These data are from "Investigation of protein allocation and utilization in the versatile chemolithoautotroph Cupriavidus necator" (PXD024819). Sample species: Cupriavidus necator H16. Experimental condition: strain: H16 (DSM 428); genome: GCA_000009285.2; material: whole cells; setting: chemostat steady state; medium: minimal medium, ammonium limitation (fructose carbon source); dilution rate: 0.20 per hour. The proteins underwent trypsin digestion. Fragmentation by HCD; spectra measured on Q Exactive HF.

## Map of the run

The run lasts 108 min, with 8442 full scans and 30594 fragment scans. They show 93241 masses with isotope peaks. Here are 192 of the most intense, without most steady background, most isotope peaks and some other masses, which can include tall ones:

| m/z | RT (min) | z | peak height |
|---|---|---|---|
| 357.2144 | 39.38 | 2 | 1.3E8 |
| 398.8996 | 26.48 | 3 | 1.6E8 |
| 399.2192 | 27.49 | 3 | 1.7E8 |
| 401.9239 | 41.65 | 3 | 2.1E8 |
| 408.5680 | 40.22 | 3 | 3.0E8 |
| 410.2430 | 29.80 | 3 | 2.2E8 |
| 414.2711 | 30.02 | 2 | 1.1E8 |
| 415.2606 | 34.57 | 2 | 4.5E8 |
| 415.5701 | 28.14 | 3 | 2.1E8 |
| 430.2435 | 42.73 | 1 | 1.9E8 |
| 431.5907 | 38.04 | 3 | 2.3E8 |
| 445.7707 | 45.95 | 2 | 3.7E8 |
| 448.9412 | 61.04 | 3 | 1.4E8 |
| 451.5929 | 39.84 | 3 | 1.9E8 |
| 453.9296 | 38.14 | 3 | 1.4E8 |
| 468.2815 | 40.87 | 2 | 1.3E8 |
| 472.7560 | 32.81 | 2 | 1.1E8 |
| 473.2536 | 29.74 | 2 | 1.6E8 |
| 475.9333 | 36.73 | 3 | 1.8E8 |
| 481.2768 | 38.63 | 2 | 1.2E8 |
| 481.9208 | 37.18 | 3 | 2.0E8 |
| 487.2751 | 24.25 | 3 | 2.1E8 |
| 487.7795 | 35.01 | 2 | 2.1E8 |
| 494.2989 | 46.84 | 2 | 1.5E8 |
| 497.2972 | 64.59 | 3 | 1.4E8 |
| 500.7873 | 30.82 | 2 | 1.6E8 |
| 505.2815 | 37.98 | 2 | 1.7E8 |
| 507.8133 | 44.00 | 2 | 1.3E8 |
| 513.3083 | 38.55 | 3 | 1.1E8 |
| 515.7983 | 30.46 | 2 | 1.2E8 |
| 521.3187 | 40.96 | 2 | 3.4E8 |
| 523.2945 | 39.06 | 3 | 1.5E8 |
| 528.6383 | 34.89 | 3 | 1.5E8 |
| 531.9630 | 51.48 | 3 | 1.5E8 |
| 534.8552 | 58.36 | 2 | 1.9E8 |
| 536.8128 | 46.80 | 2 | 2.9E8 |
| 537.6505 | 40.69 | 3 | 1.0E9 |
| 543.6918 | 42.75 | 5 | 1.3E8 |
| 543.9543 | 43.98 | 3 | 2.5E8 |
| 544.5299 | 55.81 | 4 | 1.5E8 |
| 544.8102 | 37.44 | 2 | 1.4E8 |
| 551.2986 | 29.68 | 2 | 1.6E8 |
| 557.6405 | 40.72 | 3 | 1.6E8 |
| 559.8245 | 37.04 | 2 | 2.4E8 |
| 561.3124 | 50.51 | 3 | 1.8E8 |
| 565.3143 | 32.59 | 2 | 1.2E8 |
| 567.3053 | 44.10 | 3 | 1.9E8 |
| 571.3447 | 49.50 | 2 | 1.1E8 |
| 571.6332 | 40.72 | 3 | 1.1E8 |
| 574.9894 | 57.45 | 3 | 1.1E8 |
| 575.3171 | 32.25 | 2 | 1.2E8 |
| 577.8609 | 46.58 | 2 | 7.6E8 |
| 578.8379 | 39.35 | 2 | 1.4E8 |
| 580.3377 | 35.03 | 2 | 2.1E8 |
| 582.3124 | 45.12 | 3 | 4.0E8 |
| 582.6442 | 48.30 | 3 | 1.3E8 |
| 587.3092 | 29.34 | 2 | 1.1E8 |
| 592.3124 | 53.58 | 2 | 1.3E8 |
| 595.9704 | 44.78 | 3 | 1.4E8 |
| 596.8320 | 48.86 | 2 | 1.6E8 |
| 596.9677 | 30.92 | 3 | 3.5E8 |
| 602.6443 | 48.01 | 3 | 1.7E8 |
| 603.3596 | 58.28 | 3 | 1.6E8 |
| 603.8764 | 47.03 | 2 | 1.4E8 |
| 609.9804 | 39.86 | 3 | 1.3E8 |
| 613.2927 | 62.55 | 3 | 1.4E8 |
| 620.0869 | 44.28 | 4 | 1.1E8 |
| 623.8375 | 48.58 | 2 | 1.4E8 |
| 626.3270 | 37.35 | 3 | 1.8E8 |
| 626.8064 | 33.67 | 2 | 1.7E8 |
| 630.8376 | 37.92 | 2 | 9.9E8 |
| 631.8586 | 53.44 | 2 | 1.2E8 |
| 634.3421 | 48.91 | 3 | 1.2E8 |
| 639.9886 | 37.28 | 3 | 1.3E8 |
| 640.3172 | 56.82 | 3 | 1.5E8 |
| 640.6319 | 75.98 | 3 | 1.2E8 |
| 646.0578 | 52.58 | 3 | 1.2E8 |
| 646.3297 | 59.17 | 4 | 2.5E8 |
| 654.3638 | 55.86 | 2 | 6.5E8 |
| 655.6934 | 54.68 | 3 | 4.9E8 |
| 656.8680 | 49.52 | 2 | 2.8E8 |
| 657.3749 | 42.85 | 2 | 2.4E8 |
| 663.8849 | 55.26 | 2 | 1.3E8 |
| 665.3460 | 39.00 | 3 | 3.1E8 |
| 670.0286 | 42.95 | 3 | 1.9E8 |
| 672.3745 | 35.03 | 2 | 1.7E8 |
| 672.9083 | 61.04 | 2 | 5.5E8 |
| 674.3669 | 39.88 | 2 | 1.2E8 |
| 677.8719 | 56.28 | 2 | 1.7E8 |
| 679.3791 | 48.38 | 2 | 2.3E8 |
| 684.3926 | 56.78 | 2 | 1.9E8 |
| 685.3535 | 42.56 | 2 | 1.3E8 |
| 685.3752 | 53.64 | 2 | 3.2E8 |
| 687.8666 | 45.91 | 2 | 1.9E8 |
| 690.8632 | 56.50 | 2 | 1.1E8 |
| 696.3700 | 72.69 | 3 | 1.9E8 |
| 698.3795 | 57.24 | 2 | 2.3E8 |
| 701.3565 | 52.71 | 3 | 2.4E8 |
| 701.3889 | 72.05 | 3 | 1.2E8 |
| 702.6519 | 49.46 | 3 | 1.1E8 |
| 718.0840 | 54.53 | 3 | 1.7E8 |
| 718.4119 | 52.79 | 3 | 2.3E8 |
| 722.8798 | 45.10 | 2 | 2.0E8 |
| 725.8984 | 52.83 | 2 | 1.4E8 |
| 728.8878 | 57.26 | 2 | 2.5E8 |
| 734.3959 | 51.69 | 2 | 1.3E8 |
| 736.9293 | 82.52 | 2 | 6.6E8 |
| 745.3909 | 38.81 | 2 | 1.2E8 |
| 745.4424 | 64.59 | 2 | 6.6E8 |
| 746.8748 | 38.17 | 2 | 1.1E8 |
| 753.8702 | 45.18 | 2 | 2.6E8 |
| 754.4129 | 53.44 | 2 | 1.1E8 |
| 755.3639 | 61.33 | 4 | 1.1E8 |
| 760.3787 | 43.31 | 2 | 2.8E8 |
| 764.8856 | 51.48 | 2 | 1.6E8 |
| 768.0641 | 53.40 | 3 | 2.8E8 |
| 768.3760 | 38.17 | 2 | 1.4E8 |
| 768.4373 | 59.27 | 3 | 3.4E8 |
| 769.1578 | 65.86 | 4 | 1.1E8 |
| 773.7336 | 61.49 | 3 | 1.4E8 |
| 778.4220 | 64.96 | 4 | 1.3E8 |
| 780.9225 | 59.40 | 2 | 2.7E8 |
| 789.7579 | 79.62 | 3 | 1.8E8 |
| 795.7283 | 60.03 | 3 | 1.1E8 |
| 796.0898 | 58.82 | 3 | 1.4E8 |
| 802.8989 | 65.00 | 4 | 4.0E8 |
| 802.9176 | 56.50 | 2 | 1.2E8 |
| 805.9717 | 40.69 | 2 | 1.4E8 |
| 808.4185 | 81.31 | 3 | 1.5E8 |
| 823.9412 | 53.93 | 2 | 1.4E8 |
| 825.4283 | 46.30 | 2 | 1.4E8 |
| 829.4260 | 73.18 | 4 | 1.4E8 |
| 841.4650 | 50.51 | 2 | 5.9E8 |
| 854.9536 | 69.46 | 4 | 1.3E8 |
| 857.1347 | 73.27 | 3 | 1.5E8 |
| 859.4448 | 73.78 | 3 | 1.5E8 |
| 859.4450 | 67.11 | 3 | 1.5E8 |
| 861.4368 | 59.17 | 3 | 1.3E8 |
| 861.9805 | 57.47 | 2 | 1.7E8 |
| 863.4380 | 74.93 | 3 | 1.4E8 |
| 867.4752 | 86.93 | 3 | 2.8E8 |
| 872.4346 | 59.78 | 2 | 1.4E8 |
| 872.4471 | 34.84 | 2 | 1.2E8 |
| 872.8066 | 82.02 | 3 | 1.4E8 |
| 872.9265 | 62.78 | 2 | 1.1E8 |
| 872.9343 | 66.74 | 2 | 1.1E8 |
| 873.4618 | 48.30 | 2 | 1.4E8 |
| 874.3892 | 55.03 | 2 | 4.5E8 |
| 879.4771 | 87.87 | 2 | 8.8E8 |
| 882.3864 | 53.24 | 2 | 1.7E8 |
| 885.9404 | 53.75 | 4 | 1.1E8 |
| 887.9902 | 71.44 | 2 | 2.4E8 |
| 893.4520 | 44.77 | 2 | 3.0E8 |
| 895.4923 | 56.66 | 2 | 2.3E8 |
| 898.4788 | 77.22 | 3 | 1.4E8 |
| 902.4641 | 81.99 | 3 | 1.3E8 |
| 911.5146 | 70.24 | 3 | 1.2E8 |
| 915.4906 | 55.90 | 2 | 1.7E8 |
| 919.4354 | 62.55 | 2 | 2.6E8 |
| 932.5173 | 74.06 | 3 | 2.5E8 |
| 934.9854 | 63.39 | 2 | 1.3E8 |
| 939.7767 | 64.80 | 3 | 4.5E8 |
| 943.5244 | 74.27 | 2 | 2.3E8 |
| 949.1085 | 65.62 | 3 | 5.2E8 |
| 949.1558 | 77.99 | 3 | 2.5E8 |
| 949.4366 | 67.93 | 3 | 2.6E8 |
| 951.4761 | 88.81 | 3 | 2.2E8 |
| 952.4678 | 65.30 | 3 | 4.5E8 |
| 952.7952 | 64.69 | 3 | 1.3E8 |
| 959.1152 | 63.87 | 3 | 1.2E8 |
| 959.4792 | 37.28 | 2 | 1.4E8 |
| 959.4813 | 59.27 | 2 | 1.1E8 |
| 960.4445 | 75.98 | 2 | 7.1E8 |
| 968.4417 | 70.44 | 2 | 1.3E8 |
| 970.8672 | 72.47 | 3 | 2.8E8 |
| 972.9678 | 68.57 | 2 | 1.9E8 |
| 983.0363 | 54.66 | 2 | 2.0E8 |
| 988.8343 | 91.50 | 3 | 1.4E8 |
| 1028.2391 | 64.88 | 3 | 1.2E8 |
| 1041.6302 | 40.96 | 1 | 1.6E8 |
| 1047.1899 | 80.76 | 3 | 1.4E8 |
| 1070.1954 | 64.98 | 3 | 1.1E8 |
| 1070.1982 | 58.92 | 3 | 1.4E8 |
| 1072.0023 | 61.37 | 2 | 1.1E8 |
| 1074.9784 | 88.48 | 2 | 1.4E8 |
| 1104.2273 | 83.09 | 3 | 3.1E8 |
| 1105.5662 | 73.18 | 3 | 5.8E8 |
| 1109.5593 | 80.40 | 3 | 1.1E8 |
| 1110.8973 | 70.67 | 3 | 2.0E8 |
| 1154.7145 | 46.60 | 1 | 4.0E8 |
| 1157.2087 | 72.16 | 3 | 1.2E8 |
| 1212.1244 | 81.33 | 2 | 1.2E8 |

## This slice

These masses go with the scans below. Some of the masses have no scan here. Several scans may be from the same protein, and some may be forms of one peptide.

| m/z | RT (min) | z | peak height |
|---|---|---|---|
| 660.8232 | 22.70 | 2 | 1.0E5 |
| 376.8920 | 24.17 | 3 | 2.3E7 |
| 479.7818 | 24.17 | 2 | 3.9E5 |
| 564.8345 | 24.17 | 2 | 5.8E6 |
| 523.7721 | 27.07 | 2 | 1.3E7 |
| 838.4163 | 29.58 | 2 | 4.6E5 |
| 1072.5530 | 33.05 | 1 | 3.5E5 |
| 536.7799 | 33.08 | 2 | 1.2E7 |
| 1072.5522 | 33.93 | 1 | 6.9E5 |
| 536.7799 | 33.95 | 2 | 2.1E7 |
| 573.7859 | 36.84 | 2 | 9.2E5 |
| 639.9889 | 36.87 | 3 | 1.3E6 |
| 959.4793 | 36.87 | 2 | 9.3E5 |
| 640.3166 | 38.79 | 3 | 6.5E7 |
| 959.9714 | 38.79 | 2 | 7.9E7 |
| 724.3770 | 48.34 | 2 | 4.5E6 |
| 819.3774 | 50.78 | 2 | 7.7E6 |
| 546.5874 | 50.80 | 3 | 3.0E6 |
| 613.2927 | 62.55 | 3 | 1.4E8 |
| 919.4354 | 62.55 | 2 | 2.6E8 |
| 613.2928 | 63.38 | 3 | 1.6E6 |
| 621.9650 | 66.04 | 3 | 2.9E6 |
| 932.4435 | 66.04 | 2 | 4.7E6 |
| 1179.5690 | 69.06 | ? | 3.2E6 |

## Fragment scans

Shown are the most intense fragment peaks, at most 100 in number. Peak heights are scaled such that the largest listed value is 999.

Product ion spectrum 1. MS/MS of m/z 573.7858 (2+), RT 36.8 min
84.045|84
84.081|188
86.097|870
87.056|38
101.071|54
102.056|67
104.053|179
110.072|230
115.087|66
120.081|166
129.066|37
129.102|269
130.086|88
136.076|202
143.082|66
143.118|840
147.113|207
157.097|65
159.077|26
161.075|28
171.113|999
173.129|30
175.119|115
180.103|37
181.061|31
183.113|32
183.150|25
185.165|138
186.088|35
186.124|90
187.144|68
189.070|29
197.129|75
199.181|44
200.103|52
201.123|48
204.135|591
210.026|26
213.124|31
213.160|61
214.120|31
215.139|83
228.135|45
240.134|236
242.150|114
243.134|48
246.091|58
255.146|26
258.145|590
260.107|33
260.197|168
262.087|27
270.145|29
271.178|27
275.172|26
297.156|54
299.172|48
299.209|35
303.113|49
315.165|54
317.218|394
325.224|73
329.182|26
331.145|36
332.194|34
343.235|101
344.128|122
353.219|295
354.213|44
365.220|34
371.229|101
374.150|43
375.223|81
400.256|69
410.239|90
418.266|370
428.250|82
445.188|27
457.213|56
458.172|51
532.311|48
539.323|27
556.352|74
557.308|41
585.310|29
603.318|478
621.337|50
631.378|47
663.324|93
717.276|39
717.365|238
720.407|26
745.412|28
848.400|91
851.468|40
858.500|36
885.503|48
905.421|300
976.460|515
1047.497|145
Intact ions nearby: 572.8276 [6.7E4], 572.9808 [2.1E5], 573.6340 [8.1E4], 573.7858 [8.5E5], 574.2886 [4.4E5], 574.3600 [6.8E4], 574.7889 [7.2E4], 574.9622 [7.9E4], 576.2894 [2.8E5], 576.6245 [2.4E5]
Likeliest peptide: VAAGMNPMDLK (high, 99%)
Source protein: Chaperonin GroEL (groEL, Q0KDR7)
Assignments:
imm K-NH3: 84.081
imm L/I: 86.097
imm N: 87.056
internal AG-CO: 101.071
imm M: 104.053
internal AA-CO: 115.087
internal AG: 129.066
y1-H2O: 129.102
y1-NH3: 130.086
internal AA: 143.082
a2: 143.118
y1: 147.113
internal GM-CO: 161.075
b2: 171.113
internal GM: 189.070
internal AAG: 200.103
b3: 242.150
internal MN: 246.091
internal AGM: 260.107
y2: 260.197
a4: 271.178
b4: 299.172
internal GMN: 303.113
internal AAGM: 331.145
internal PMD: 344.128
internal AGMN: 374.150
y3: 375.223
internal PMDL: 457.213
internal NPMD: 458.172
y5-H2O: 585.310
y5: 603.318
y6: 717.365
y7: 848.400
y8: 905.421
y9: 976.460
y10: 1047.497

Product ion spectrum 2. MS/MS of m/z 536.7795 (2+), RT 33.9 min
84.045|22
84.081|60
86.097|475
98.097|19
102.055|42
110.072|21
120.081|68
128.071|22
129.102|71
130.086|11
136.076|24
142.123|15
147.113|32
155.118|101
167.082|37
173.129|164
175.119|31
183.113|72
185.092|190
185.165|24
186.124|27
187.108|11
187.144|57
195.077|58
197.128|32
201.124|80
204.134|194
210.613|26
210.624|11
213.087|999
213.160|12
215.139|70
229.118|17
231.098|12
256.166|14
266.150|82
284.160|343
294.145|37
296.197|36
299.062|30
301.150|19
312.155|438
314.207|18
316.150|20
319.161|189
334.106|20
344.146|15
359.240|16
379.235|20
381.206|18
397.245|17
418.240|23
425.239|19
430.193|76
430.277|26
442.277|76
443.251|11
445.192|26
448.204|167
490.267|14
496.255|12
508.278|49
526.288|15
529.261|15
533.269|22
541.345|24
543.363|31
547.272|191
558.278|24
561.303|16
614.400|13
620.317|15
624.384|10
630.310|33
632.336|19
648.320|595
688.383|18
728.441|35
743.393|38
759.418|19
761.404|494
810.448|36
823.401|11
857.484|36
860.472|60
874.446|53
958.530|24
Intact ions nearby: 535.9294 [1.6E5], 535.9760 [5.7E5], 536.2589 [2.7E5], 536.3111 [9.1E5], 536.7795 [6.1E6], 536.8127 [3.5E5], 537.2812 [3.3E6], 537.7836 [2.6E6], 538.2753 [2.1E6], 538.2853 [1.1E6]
Likeliest peptide: (+26.02)-EGVITVEDGK (fairly high, 90%)
Source protein: Chaperonin GroEL (groEL, Q0KDR7)
Assignments:
imm E-H2O: 84.045
imm K-NH3: 84.081
imm L/I: 86.097
imm E: 102.055
a1: 128.071
y1-H2O: 129.102
y1-NH3: 130.086
y1: 147.113
internal TV-CO: 173.129
internal TV-H2O: 183.113
a2: 185.092
internal VI-CO: 185.165
y2-H2O: 186.124
y2-NH3: 187.108
internal IT-CO: 187.144
b2-H2O: 195.077
internal IT-H2O: 197.128
internal TV: 201.124
y2: 204.134
b2: 213.087
internal VI: 213.160
internal IT: 215.139
internal VE: 229.118
a3: 284.160
b3-H2O: 294.145
internal VIT-H2O: 296.197
y3-H2O: 301.150
b3: 312.155
internal VIT: 314.207
y6-NH3 2+: 316.150
y3: 319.161
internal VED: 344.146
y7 2+: 381.206
a4: 397.245
b4: 425.239
y4-H2O: 430.193
internal ITVE: 443.251
internal TVED: 445.192
y4: 448.204
b5-H2O: 508.278
b5: 526.288
y5-H2O: 529.261
y5: 547.272
y6-H2O: 630.310
y6: 648.320
y7-H2O: 743.393
y7: 761.404
y8: 860.472

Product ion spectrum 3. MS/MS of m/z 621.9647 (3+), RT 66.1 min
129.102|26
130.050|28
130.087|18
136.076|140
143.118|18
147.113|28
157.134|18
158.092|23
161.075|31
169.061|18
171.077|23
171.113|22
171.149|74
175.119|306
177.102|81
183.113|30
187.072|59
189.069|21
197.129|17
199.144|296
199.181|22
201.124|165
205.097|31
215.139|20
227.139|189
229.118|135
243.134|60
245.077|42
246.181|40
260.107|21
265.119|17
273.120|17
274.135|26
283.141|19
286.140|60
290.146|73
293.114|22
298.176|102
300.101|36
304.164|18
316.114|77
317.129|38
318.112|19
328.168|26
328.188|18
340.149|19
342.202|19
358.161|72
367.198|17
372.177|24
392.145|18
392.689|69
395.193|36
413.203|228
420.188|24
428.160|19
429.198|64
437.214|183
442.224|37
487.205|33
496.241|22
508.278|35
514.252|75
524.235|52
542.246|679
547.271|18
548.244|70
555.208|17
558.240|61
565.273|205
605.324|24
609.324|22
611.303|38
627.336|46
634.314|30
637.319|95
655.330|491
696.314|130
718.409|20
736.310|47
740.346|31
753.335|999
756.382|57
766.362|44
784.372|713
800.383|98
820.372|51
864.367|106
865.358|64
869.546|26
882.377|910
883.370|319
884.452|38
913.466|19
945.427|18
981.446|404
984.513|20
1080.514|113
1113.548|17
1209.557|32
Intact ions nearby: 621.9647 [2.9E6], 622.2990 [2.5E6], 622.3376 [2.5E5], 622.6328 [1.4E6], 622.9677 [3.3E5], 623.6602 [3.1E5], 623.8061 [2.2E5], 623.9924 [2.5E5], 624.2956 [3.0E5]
Likeliest peptide: (+26.02)-SLADELEVVEGMQFDR (fairly high, 85%)
Source protein: Chaperonin GroEL (groEL, Q0KDR7)
Assignments:
y1-NH3: 158.092
internal GM-CO: 161.075
y1: 175.119
internal AD: 187.072
internal GM: 189.069
a2: 199.144
internal EV-CO: 201.124
internal EL-CO: 215.139
b2: 227.139
internal EV: 229.118
internal EL: 243.134
internal DE: 245.077
internal MQ: 260.107
y2-NH3: 273.120
y4-H2O 2+: 274.135
y4 2+: 283.141
internal VEG: 286.140
y2: 290.146
b3: 298.176
internal EGM-H2O: 300.101
internal ADE: 316.114
internal GMQ: 317.129
internal EGM: 318.112
internal EVV: 328.188
y5-NH3 2+: 340.149
internal LEV: 342.202
internal DEL: 358.161
internal ELE: 372.177
b4-H2O: 395.193
b4: 413.203
y3-NH3: 420.188
internal LADE: 429.198
y3: 437.214
internal DELE: 487.205
a5: 514.252
b5-H2O: 524.235
b5: 542.246
y4-NH3: 548.244
y4: 565.273
a6: 627.336
b6-H2O: 637.319
b6: 655.330
y5: 696.314
y6-NH3: 736.310
y6: 753.335
a7: 756.382
b7-H2O: 766.362
b7: 784.372
y7-H2O: 864.367
y7-NH3: 865.358
y7: 882.377
y8: 981.446
y9: 1080.514
y10: 1209.557

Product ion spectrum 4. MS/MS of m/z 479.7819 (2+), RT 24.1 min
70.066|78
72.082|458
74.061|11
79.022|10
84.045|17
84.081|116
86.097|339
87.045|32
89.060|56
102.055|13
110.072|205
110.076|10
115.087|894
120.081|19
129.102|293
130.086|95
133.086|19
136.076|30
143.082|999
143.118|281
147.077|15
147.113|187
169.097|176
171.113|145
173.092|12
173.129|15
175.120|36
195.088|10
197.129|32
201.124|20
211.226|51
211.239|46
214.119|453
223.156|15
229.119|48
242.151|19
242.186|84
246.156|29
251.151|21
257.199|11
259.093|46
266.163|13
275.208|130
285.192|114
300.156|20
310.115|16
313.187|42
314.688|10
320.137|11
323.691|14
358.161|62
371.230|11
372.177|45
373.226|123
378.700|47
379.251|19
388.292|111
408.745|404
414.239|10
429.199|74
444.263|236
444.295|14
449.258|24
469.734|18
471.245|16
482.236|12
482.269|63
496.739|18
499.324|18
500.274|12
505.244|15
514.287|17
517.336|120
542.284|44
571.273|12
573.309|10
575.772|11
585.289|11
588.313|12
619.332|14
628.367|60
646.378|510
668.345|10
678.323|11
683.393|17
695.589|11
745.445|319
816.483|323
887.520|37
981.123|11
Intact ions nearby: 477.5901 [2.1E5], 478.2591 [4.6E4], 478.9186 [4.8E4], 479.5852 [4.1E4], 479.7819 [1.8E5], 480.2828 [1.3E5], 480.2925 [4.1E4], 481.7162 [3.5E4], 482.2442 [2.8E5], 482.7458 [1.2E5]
Likeliest peptide: AAAVEELKK (high, 99%)
Source protein: Chaperonin GroEL (groEL, Q0KDR7)
Assignments:
imm V: 72.082
imm E-H2O: 84.045
imm K-NH3: 84.081
imm L/I: 86.097
imm E: 102.055
a2: 115.087
y1-H2O: 129.102
y1-NH3: 130.086
b2: 143.082
internal AV-CO: 143.118
y1: 147.113
internal AV: 171.113
internal VE-CO: 201.124
b3: 214.119
internal VE: 229.119
internal AAV: 242.151
internal LK: 242.186
y2-H2O: 257.199
internal EE: 259.093
y2: 275.208
a4: 285.192
internal AVE: 300.156
b4: 313.187
y5-H2O 2+: 314.688
y5 2+: 323.691
internal VEE: 358.161
internal ELK: 371.230
internal EEL: 372.177
y6 2+: 373.226
y3: 388.292
y7 2+: 408.745
internal AVEE: 429.199
y8 2+: 444.263
internal VEEL: 471.245
y4-H2O: 499.324
internal EELK: 500.274
y4: 517.336
b6: 571.273
y5-H2O: 628.367
y5: 646.378
y6: 745.445
y7: 816.483
y8: 887.520

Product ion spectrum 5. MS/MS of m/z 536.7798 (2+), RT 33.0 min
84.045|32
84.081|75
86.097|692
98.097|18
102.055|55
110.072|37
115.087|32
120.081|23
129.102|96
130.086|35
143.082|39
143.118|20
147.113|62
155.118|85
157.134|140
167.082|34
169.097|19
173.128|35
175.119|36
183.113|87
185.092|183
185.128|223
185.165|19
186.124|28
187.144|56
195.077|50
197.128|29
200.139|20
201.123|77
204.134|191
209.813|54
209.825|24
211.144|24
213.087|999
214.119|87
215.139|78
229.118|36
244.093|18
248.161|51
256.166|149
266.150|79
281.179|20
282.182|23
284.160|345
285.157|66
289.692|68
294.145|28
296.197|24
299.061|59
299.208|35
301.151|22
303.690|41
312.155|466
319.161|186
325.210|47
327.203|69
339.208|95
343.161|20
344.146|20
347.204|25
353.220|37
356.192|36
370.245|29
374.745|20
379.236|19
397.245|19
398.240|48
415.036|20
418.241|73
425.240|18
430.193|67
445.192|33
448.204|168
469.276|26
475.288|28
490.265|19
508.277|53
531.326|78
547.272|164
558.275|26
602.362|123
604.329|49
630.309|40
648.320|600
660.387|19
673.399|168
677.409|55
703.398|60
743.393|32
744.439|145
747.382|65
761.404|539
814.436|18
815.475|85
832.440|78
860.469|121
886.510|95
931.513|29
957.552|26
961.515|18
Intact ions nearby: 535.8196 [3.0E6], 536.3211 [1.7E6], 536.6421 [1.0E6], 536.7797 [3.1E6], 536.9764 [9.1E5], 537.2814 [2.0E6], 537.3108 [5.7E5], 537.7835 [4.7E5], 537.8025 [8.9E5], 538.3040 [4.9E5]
The same precursor as scan 2. The peaks in common include that scan's y1, y2, y3, y4, y5, y6, y7 and y8.
Likeliest peptide: (+26.02)-EGVITVEDGK (fairly high, 85%)
Source protein: Chaperonin GroEL (groEL, Q0KDR7)
Assignments:
imm E-H2O: 84.045
imm K-NH3: 84.081
imm L/I: 86.097
imm E: 102.055
y1-H2O: 129.102
y1-NH3: 130.086
y1: 147.113
internal TV-CO: 173.128
internal TV-H2O: 183.113
a2: 185.092
y2-H2O: 186.124
internal IT-CO: 187.144
b2-H2O: 195.077
internal IT-H2O: 197.128
internal TV: 201.123
y2: 204.134
b2: 213.087
internal IT: 215.139
internal VE: 229.118
a3: 284.160
b3-H2O: 294.145
y3-H2O: 301.151
b3: 312.155
y3: 319.161
internal VED: 344.146
a4: 397.245
b4: 425.240
y4-H2O: 430.193
internal TVED: 445.192
y4: 448.204
b5-H2O: 508.277
y5: 547.272
y6-H2O: 630.309
y6: 648.320
y7-H2O: 743.393
y7: 761.404
y8: 860.469

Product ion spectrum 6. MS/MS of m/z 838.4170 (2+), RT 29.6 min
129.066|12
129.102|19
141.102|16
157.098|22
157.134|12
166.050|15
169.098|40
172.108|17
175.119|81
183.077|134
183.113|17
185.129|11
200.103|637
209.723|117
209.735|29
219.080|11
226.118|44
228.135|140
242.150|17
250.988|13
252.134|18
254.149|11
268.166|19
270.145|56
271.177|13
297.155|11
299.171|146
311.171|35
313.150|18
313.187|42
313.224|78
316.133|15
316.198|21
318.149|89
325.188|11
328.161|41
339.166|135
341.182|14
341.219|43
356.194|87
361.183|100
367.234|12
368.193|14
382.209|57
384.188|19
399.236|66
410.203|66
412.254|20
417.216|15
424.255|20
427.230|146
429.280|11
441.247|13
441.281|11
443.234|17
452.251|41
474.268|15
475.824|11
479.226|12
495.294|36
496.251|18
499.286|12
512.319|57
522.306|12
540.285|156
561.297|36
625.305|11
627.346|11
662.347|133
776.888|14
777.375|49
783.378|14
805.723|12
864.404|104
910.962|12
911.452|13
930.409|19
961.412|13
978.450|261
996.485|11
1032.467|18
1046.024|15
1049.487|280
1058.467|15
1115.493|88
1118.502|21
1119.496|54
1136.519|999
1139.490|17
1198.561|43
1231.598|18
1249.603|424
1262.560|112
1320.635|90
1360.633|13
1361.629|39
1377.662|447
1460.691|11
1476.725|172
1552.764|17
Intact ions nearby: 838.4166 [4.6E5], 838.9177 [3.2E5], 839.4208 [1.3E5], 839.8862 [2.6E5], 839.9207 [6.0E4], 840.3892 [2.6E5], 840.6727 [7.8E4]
Likeliest peptide: AQVGAISANSDTSIGER (high, 99%)
Source protein: Chaperonin GroEL (groEL, Q0KDR7)
Assignments:
internal GA: 129.066
internal VG-CO: 129.102
internal VG: 157.098
internal AI-CO: 157.134
a2: 172.108
y1: 175.119
b2-NH3: 183.077
internal AI: 185.129
b2: 200.103
internal QV: 228.135
internal GAI: 242.150
a3: 271.177
b3: 299.171
b4-NH3: 339.166
internal VGAI: 341.219
b4: 356.194
y3: 361.183
a5: 399.236
b5-NH3: 410.203
b5: 427.230
y4: 474.268
b6-H2O: 522.306
y5: 561.297
y12 2+: 625.305
b7: 627.346
y6: 662.347
y7: 777.375
y8: 864.404
y9: 978.450
y10-NH3: 1032.467
y10: 1049.487
y11-H2O: 1118.502
y11-NH3: 1119.496
y11: 1136.519
y12-H2O: 1231.598
y12: 1249.603
y13: 1320.635
y14-NH3: 1360.633
y14: 1377.662
y15: 1476.725

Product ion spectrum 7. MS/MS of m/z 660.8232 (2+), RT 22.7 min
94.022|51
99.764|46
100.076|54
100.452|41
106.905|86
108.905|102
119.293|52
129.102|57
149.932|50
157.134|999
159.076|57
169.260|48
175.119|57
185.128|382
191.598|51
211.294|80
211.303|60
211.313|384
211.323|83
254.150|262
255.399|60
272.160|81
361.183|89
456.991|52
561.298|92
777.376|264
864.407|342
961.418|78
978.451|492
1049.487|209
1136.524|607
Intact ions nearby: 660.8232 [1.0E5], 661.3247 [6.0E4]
Against scan 6, this peptide measures about 355.19 Da lighter. Recurring here: scan 6's y1, y3, y5, y7, y8, y9, y10 and y11. Shifted by that mass: scan 6's b7 to 272.160 (b3 here).
Likeliest peptide: AISANSDTSIGER (high, 99%)
Source protein: Chaperonin GroEL (groEL, Q0KDR7)
Assignments:
a2: 157.134
internal SA: 159.076
y1: 175.119
b2: 185.128
b3-H2O: 254.150
b3: 272.160
y3: 361.183
y5: 561.298
y7: 777.376
y8: 864.407
y9-NH3: 961.418
y9: 978.451
y10: 1049.487
y11: 1136.524

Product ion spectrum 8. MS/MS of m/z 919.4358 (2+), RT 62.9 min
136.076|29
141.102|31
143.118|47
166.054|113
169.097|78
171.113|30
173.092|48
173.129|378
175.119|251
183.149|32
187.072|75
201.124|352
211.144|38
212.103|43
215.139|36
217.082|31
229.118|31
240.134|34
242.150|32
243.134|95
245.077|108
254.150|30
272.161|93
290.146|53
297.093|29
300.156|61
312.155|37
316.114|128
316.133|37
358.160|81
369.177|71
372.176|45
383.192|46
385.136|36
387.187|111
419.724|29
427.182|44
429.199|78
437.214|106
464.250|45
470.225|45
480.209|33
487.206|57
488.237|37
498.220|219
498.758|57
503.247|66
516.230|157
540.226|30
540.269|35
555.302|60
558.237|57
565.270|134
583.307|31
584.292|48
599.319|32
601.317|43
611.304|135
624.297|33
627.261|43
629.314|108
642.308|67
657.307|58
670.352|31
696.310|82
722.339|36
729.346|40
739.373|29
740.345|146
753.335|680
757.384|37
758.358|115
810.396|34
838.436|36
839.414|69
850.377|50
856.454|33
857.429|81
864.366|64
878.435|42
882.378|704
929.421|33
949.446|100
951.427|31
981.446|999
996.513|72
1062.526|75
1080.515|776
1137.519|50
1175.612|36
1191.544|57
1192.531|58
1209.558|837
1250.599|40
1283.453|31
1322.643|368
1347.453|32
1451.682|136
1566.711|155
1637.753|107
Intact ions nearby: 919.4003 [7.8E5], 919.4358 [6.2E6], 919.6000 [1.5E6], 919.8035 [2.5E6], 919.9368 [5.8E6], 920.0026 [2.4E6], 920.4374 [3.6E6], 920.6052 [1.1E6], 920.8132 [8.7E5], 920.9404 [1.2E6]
Against scan 3, the neutral mass is about 26.02 Da lighter. Recurring here: that scan's y3, y4, y5, y6, y7, y8, y9 and y10. Moved by the same mass: that scan's b2 to 201.124, b3 to 272.161, b4 to 387.187, b5 to 516.230, b6 to 629.314.
Likeliest peptide: SLADELEVVEGMQFDR (high, 99%)
Source protein: Chaperonin GroEL (groEL, Q0KDR7)
Assignments:
a2: 173.129
y1: 175.119
internal AD: 187.072
b2: 201.124
internal EL-CO: 215.139
internal DE-CO: 217.082
internal EV: 229.118
internal EL: 243.134
internal DE: 245.077
b3-H2O: 254.150
b3: 272.161
y2: 290.146
internal LAD: 300.156
internal ADE: 316.114
internal DEL: 358.160
b4-H2O: 369.177
internal ELE: 372.176
b4: 387.187
internal LADE: 429.199
y3: 437.214
internal DELE: 487.206
a5: 488.237
b5-H2O: 498.220
b5: 516.230
y4: 565.270
a6: 601.317
b6-H2O: 611.304
b6: 629.314
y5: 696.310
b7-H2O: 740.345
y6: 753.335
b7: 758.358
b8-H2O: 839.414
b8: 857.429
y7-H2O: 864.366
y7: 882.378
y8: 981.446
y9: 1080.515
y10-H2O: 1191.544
y10-NH3: 1192.531
y10: 1209.558
y11: 1322.643
y12: 1451.682
y13: 1566.711
y14: 1637.753

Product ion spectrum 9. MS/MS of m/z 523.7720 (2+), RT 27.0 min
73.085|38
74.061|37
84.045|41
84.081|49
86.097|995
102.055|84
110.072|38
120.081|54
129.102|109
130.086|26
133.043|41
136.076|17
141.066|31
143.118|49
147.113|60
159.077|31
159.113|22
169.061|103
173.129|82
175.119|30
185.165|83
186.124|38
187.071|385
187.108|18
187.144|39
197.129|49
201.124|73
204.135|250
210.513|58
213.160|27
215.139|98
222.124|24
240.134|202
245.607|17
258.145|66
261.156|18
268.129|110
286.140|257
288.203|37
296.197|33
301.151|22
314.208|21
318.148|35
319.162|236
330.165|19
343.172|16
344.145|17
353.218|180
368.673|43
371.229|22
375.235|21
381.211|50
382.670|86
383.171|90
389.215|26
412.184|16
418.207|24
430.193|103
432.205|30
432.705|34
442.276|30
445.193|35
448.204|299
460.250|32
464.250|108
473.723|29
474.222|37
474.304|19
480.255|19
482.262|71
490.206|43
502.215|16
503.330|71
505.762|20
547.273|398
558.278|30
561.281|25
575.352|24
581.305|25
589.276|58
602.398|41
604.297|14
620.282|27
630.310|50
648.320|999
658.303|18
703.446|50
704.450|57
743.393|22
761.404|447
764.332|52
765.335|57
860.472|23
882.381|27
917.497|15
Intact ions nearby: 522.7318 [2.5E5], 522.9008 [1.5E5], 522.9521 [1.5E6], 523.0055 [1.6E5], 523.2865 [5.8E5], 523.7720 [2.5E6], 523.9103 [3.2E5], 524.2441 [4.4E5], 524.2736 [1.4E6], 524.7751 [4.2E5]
Relative to scan 2, this peptide measures about 26.01 Da lighter. The peaks in common include that scan's y1, y2, y3, y4, y5, y6, y7 and y8. Moved by the same mass: scan 2's b2 to 187.071, b3 to 286.140.
Likeliest peptide: EGVITVEDGK (high, 99%)
Source protein: Chaperonin GroEL (groEL, Q0KDR7)
Assignments:
imm T: 74.061
imm E-H2O: 84.045
imm K-NH3: 84.081
imm L/I: 86.097
a1: 102.055
y1-H2O: 129.102
y1-NH3: 130.086
y1: 147.113
a2: 159.077
b2-H2O: 169.061
internal TV-CO: 173.129
internal VI-CO: 185.165
y2-H2O: 186.124
b2: 187.071
y2-NH3: 187.108
internal IT-CO: 187.144
internal IT-H2O: 197.129
internal TV: 201.124
y2: 204.135
internal VI: 213.160
internal IT: 215.139
a3: 258.145
b3-H2O: 268.129
b3: 286.140
internal VIT-H2O: 296.197
y3-H2O: 301.151
internal VIT: 314.208
y3: 319.162
internal TVE: 330.165
internal VED: 344.145
internal GVIT: 371.229
y4-H2O: 430.193
internal TVED: 445.193
y4: 448.204
b5-H2O: 482.262
y5: 547.273
y6-H2O: 630.310
y6: 648.320
y7-H2O: 743.393
y7: 761.404
y8: 860.472
y9: 917.497

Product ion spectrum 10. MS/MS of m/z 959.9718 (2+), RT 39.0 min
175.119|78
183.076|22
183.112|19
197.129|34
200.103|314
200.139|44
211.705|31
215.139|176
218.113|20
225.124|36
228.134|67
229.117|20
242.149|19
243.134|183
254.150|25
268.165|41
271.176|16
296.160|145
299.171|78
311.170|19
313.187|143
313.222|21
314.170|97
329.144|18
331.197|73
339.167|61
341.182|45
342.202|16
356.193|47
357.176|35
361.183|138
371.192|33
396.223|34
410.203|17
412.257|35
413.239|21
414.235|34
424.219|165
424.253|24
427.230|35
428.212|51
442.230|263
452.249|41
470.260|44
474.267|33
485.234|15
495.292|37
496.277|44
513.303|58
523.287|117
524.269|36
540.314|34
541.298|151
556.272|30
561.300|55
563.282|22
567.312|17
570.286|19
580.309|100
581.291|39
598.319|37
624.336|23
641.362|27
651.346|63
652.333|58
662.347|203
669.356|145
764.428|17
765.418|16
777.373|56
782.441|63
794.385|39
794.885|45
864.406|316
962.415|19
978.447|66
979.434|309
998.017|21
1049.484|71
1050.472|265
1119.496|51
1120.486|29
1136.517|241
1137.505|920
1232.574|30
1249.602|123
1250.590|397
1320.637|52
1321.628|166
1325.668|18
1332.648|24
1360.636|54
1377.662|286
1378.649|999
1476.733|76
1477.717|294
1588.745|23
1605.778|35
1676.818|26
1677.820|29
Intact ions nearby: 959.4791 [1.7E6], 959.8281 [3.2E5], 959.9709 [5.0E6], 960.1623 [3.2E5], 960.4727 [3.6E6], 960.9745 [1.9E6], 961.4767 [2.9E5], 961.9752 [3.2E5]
Against scan 6, the neutral mass is about 243.11 Da heavier. The peaks in common include scan 6's y1, y3, y4, y5, y6, y7 and y8.
Likeliest peptide: EIAQVGAISAN(+0.98)SDTSIGER (high, 98%)
Source protein: Chaperonin GroEL (groEL, Q0KDR7)
Assignments:
y1: 175.119
internal AQ: 200.103
internal QV-CO: 200.139
a2: 215.139
b2-H2O: 225.124
internal QV: 228.134
internal GAI: 242.149
b2: 243.134
b3-H2O: 296.160
internal AQV: 299.171
internal IAQ: 313.187
b3: 314.170
internal AQVG: 356.193
y3: 361.183
internal IAQV: 412.257
a4: 414.235
b4-H2O: 424.219
b4: 442.230
y4: 474.267
a5: 513.303
b5-H2O: 523.287
b5-NH3: 524.269
b5: 541.298
y5: 561.300
b6-H2O: 580.309
b6-NH3: 581.291
b6: 598.319
a7: 641.362
b7-H2O: 651.346
b7-NH3: 652.333
y6: 662.347
b7: 669.356
b8-H2O: 764.428
b8-NH3: 765.418
y7: 777.373
b8: 782.441
y16-H2O 2+: 794.385
y16-H2O 2+ 13C: 794.885
y8: 864.406
y9-NH3: 962.415
y9: 979.434
y10: 1050.472
y11-H2O: 1119.496
y11-NH3: 1120.486
y11: 1137.505
y12-H2O: 1232.574
y12: 1250.590
y13: 1321.628
y14-H2O: 1360.636
y14: 1378.649
y15: 1477.717
y16-NH3: 1588.745
y16: 1605.778
y17: 1676.818
y17 13C: 1677.820

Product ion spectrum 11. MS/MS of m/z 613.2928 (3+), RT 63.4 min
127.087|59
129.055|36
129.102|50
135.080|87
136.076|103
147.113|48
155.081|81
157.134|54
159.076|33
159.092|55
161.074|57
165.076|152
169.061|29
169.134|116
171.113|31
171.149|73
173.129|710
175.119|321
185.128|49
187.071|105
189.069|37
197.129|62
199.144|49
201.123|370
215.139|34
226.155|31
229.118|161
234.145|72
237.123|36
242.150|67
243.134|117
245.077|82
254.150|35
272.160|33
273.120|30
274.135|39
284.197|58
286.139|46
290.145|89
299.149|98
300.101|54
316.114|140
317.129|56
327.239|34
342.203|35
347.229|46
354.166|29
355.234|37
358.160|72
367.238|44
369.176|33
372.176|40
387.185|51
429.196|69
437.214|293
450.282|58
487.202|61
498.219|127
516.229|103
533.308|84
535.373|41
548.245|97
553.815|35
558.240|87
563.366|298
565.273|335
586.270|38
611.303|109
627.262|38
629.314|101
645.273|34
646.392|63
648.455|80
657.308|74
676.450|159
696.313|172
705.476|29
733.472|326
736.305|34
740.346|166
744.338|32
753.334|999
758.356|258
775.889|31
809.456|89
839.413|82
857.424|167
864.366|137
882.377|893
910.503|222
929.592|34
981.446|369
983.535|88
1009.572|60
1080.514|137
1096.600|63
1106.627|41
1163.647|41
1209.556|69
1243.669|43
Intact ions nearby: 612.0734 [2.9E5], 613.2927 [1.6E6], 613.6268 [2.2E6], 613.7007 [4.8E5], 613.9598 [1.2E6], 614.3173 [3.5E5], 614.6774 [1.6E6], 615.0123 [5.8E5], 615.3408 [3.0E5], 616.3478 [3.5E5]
The same neutral mass as scan 8, at another charge and at about the same time. Shared peaks include that scan's y3, y4, y5, y6, y7, y8, y9 and y10.
Likeliest peptide: SLADELEVVEGMQFDR (high, 98%)
Source protein: Chaperonin GroEL (groEL, Q0KDR7)
Assignments:
internal LA-CO: 157.134
internal AD-CO: 159.076
internal GM-CO: 161.074
internal VV-CO: 171.149
a2: 173.129
y1: 175.119
internal LA: 185.128
internal AD: 187.071
internal GM: 189.069
internal VV: 199.144
b2: 201.123
internal EL-CO: 215.139
internal EV: 229.118
internal EL: 243.134
internal DE: 245.077
b3-H2O: 254.150
b3: 272.160
y2-NH3: 273.120
y4-H2O 2+: 274.135
internal VEG: 286.139
y2: 290.145
internal ADE: 316.114
internal GMQ: 317.129
internal LEV: 342.203
internal ELE-H2O: 354.166
internal DEL: 358.160
b4-H2O: 369.176
internal ELE: 372.176
b4: 387.185
internal LADE: 429.196
y3: 437.214
internal DELE: 487.202
b5-H2O: 498.219
b5: 516.229
y4-NH3: 548.245
y4: 565.273
b6-H2O: 611.303
b6: 629.314
y5: 696.313
y6-NH3: 736.305
b7-H2O: 740.346
y6: 753.334
b7: 758.356
b8-H2O: 839.413
b8: 857.424
y7-H2O: 864.366
y7: 882.377
y8: 981.446
y9: 1080.514
y10: 1209.556

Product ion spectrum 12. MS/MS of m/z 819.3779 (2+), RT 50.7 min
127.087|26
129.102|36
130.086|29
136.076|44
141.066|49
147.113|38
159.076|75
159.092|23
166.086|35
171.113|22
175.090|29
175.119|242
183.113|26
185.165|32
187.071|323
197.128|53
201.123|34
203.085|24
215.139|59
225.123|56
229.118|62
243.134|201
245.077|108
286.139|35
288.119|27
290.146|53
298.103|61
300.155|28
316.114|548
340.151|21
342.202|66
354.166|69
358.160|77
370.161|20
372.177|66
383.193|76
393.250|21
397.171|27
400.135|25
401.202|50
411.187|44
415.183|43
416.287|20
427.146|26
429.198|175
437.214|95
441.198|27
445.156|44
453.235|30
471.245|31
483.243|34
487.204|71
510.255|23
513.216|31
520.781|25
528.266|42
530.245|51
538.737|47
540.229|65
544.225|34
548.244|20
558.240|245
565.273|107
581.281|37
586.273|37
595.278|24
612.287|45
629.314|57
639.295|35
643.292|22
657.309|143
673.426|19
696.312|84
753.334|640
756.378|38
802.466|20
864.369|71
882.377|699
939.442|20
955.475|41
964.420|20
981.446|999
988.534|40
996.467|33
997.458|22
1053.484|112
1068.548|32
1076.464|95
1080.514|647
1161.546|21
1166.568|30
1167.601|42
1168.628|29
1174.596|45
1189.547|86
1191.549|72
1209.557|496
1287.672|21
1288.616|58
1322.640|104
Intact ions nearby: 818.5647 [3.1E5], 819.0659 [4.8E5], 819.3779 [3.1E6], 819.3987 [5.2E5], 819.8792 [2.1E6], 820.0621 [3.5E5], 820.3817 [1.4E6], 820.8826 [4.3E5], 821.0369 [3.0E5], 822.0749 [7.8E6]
Against scan 11, this peptide measures about 200.12 Da lighter. Recurring here: scan 11's y3, y4, y5, y6, y7, y8, y9 and y10. Shifted by that mass: scan 11's b4 to 187.071 (b2 here), b5 to 316.114 (b3 here), b6 to 429.198 (b4 here), b7 to 558.240 (b5 here), b8 to 657.309 (b6 here).
Likeliest peptide: ADELEVVEGMQFDR (high, 99%)
Source protein: Chaperonin GroEL (groEL, Q0KDR7)
Assignments:
a2: 159.076
y1: 175.119
b2: 187.071
internal EV-CO: 201.123
internal EL-CO: 215.139
internal EL-H2O: 225.123
internal EV: 229.118
internal EL: 243.134
internal DE: 245.077
internal VEG: 286.139
a3: 288.119
y2: 290.146
b3-H2O: 298.103
b3: 316.114
internal DEL-H2O: 340.151
internal LEV: 342.202
internal ELE-H2O: 354.166
internal DEL: 358.160
internal ELE: 372.177
a4: 401.202
b4-H2O: 411.187
b4: 429.198
y3: 437.214
internal ELEV: 471.245
internal DELE: 487.204
a5: 530.245
b5-H2O: 540.229
y4-NH3: 548.244
b5: 558.240
y4: 565.273
a6: 629.314
b6-H2O: 639.295
b6: 657.309
y5: 696.312
y6: 753.334
b7: 756.378
y7-H2O: 864.369
y7: 882.377
y8-NH3: 964.420
y8: 981.446
y9: 1080.514
y10-H2O: 1191.549
y10: 1209.557
y11: 1322.640

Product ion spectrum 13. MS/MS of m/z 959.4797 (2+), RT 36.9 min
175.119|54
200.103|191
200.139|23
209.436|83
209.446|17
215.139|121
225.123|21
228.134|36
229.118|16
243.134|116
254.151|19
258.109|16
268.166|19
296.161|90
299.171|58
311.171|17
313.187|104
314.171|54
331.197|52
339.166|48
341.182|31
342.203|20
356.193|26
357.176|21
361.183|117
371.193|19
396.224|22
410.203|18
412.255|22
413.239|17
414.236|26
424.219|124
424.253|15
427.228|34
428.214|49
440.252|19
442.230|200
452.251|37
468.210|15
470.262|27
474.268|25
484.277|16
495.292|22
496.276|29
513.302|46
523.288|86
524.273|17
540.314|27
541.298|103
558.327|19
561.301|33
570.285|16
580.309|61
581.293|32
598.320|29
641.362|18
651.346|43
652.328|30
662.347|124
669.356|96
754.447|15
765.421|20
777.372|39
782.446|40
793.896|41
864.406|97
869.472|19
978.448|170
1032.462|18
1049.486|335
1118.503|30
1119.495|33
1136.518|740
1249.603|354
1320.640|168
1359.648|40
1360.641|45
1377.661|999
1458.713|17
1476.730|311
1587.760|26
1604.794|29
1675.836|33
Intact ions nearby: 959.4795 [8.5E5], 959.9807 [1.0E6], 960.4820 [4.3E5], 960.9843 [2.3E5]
Relative to scan 10, the neutral mass is about 0.98 Da lighter. The peaks in common include that scan's b8, y1, y3, y4, y5, y6, y7 and y8. Shifted by that mass: scan 10's y9 to 978.448, y10 to 1049.486, y11 to 1136.518, y12 to 1249.603, y13 to 1320.640.
Likeliest peptide: EIAQVGAISANSDTSIGER (high, 99%)
Source protein: Chaperonin GroEL (groEL, Q0KDR7)
Assignments:
y1: 175.119
internal AQ: 200.103
internal QV-CO: 200.139
a2: 215.139
b2-H2O: 225.123
internal QV: 228.134
b2: 243.134
b3-H2O: 296.161
internal AQV: 299.171
internal IAQ: 313.187
b3: 314.171
internal AQVG: 356.193
y3: 361.183
internal IAQV: 412.255
a4: 414.236
b4-H2O: 424.219
b4: 442.230
y4: 474.268
a5: 513.302
b5-H2O: 523.288
b5-NH3: 524.273
b5: 541.298
y5: 561.301
b6-H2O: 580.309
b6-NH3: 581.293
b6: 598.320
a7: 641.362
b7-H2O: 651.346
b7-NH3: 652.328
y6: 662.347
b7: 669.356
a8: 754.447
b8-NH3: 765.421
y7: 777.372
b8: 782.446
y16-H2O 2+: 793.896
y8: 864.406
b9: 869.472
y9: 978.448
y10-NH3: 1032.462
y10: 1049.486
y11-H2O: 1118.503
y11-NH3: 1119.495
y11: 1136.518
y12: 1249.603
y13: 1320.640
y14-H2O: 1359.648
y14-NH3: 1360.641
y14: 1377.661
y15-H2O: 1458.713
y15: 1476.730
y16-NH3: 1587.760
y16: 1604.794
y17: 1675.836

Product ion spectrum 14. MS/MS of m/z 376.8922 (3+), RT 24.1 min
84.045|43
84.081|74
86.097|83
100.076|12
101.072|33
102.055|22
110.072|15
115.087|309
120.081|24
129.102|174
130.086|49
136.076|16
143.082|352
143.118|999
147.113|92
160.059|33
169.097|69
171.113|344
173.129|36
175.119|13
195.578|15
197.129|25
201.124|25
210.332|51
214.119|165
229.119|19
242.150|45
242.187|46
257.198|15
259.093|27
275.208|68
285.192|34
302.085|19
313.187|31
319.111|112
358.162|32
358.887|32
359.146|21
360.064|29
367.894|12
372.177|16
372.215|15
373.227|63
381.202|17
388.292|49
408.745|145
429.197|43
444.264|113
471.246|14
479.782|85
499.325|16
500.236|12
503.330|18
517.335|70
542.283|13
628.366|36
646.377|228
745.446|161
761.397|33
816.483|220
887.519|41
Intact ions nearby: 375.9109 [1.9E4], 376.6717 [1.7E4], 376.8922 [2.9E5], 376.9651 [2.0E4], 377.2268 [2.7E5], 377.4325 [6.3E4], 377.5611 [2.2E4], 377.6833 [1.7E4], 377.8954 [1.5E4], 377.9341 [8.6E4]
Compared with scan 4, this peptide measures about 170.11 Da heavier. The two peak together, so the shorter may have broken off the longer in the ion source. The peaks in common include scan 4's y4, y5, y6, y6 2+, y7, y7 2+, y8 and y8 2+. Shifted by that mass: that scan's b2 to 313.187 (b4 here).
Likeliest peptide: AVAAAVEELKK (high, 99%)
Source protein: Chaperonin GroEL (groEL, Q0KDR7)
Assignments:
imm E-H2O: 84.045
imm K-NH3: 84.081
imm L/I: 86.097
imm E: 102.055
internal AA-CO: 115.087
y1-H2O: 129.102
y1-NH3: 130.086
internal AA: 143.082
a2: 143.118
y1: 147.113
b2: 171.113
internal VE-CO: 201.124
internal AAA: 214.119
internal VE: 229.119
b3: 242.150
internal LK: 242.187
y2-H2O: 257.198
internal EE: 259.093
y2: 275.208
a4: 285.192
b4: 313.187
internal VEE: 358.162
internal EEL: 372.177
y6 2+: 373.227
y3: 388.292
y7 2+: 408.745
internal AVEE: 429.197
y8 2+: 444.264
internal VEEL: 471.246
y9 2+: 479.782
y4-H2O: 499.325
y4: 517.335
y5-H2O: 628.366
y5: 646.377
y6: 745.446
y7: 816.483
y8: 887.519

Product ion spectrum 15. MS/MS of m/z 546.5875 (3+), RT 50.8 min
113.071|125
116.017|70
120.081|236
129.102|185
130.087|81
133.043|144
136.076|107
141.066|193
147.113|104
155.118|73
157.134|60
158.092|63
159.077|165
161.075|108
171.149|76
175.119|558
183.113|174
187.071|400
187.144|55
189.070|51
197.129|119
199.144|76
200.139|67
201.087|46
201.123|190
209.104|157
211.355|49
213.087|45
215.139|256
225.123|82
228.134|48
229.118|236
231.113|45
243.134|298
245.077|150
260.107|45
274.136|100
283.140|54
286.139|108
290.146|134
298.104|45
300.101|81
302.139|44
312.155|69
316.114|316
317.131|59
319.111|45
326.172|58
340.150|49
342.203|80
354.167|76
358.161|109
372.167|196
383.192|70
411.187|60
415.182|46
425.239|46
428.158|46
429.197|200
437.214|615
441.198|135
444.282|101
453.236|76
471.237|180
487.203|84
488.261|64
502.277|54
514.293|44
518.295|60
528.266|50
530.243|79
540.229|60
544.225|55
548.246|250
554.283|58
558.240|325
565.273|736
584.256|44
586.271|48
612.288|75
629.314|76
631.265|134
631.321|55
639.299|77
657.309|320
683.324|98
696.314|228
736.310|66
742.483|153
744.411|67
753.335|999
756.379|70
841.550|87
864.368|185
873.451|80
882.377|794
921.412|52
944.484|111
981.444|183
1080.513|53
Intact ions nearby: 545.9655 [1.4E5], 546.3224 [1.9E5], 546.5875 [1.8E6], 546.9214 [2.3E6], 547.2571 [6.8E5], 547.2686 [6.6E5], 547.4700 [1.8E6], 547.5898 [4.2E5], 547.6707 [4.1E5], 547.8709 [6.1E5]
The same neutral mass as scan 12, in a different charge state and at about the same time. Shared peaks include scan 12's y2, y3, y4, y5, y6, y7, y8 and y9.
Likeliest peptide: ADELEVVEGMQFDR (high, 99%)
Source protein: Chaperonin GroEL (groEL, Q0KDR7)
Assignments:
imm F: 120.081
y1-NH3: 158.092
a2: 159.077
internal GM-CO: 161.075
internal VV-CO: 171.149
y1: 175.119
b2: 187.071
internal GM: 189.070
internal VV: 199.144
internal EV-CO: 201.123
internal EL-CO: 215.139
internal EL-H2O: 225.123
internal EV: 229.118
internal EL: 243.134
internal DE: 245.077
internal MQ: 260.107
y4-H2O 2+: 274.136
y4 2+: 283.140
internal VEG: 286.139
y2: 290.146
b3-H2O: 298.104
b3: 316.114
internal GMQ: 317.131
y5-NH3 2+: 340.150
internal LEV: 342.203
internal DEL: 358.161
b4-H2O: 411.187
b4: 429.197
y3: 437.214
internal DELE: 487.203
a5: 530.243
b5-H2O: 540.229
y4-NH3: 548.246
b5: 558.240
y4: 565.273
a6: 629.314
b6-H2O: 639.299
b6: 657.309
y5: 696.314
y6-NH3: 736.310
y6: 753.335
b7: 756.379
y7-H2O: 864.368
y7: 882.377
y8: 981.444
y9: 1080.513

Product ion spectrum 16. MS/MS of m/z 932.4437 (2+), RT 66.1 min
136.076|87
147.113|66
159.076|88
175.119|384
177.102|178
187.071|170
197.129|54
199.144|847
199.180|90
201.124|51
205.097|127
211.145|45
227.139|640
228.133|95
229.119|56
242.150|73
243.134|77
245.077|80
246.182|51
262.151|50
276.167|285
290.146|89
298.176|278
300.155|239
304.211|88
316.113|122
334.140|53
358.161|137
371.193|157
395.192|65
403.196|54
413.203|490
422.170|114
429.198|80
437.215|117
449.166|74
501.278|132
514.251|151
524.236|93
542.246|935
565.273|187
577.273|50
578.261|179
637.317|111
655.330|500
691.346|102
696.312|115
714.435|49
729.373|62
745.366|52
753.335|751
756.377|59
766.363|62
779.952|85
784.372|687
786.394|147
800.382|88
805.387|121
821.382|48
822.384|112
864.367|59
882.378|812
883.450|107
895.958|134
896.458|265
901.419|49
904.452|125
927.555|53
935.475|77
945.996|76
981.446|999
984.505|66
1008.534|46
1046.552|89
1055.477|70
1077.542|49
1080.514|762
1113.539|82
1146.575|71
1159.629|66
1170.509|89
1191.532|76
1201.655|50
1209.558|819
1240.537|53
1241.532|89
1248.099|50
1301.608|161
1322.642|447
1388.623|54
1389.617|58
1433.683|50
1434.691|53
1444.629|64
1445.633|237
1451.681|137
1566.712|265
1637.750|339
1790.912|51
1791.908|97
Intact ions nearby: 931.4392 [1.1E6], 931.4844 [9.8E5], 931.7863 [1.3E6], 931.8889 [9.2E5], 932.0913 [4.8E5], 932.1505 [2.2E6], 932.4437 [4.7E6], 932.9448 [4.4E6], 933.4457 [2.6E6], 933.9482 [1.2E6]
Same neutral mass as scan 3, at another charge and at about the same time. Recurring here: that scan's y3, y4, y5, y6, y7, y8, y9 and y10.
Likeliest peptide: (+26.02)-SLADELEVVEGMQFDR (medium, 80%)
Source protein: Chaperonin GroEL (groEL, Q0KDR7), if the peptide is right
Assignments:
internal AD-CO: 159.076
y1: 175.119
internal AD: 187.071
a2: 199.144
internal EV-CO: 201.124
b2: 227.139
internal EV: 229.119
internal EL: 243.134
internal DE: 245.077
y2: 290.146
b3: 298.176
internal LAD: 300.155
internal ADE: 316.113
internal DEL: 358.161
b4-H2O: 395.192
b4: 413.203
internal LADE: 429.198
y3: 437.215
a5: 514.251
b5-H2O: 524.236
b5: 542.246
y4: 565.273
b6-H2O: 637.317
b6: 655.330
y5: 696.312
y6: 753.335
a7: 756.377
b7-H2O: 766.363
b7: 784.372
y7-H2O: 864.367
y7: 882.378
y8: 981.446
y9: 1080.514
y10: 1209.558
y11: 1322.642
y12-H2O: 1433.683
y12-H2O 13C: 1434.691
y12: 1451.681
y13: 1566.712
y14: 1637.750

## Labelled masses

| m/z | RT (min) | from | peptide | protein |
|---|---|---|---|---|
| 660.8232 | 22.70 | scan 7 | AISANSDTSIGER | groEL |
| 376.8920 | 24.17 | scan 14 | AVAAAVEELKK | groEL |
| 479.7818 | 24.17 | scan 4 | AAAVEELKK | groEL |
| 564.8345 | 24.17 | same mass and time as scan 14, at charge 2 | AVAAAVEELKK | groEL |
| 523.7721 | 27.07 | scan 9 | EGVITVEDGK | groEL |
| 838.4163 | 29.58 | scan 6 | AQVGAISANSDTSIGER | groEL |
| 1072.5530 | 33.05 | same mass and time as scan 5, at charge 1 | (+26.02)-EGVITVEDGK | groEL |
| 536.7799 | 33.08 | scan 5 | (+26.02)-EGVITVEDGK | groEL |
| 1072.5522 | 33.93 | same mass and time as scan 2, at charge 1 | (+26.02)-EGVITVEDGK | groEL |
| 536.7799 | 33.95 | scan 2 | (+26.02)-EGVITVEDGK | groEL |
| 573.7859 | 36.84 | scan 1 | VAAGMNPMDLK | groEL |
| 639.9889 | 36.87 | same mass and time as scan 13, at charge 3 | EIAQVGAISANSDTSIGER | groEL |
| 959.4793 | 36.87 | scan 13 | EIAQVGAISANSDTSIGER | groEL |
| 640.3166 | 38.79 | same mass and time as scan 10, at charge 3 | EIAQVGAISAN(+0.98)SDTSIGER | groEL |
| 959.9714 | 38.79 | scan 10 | EIAQVGAISAN(+0.98)SDTSIGER | groEL |
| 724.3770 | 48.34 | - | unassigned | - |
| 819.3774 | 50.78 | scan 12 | ADELEVVEGMQFDR | groEL |
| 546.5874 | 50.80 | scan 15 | ADELEVVEGMQFDR | groEL |
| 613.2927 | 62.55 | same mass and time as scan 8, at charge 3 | SLADELEVVEGMQFDR | groEL |
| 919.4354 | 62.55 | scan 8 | SLADELEVVEGMQFDR | groEL |
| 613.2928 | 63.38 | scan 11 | SLADELEVVEGMQFDR | groEL |
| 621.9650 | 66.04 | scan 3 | (+26.02)-SLADELEVVEGMQFDR | groEL |
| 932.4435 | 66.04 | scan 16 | (+26.02)-SLADELEVVEGMQFDR (uncertain) | groEL, if the peptide is right |
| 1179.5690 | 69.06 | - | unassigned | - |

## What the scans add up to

- Scans 1, 2, 3, 4, 5, 6, 7, 8, 9, 10, 11, 12, 13, 14 and 15: 9 peptides of Chaperonin GroEL (groEL, Q0KDR7). These scans cover residues 107-117, 123-133, 143-161 and 172-197 of its 547 residues. Scan 16 may belong here too.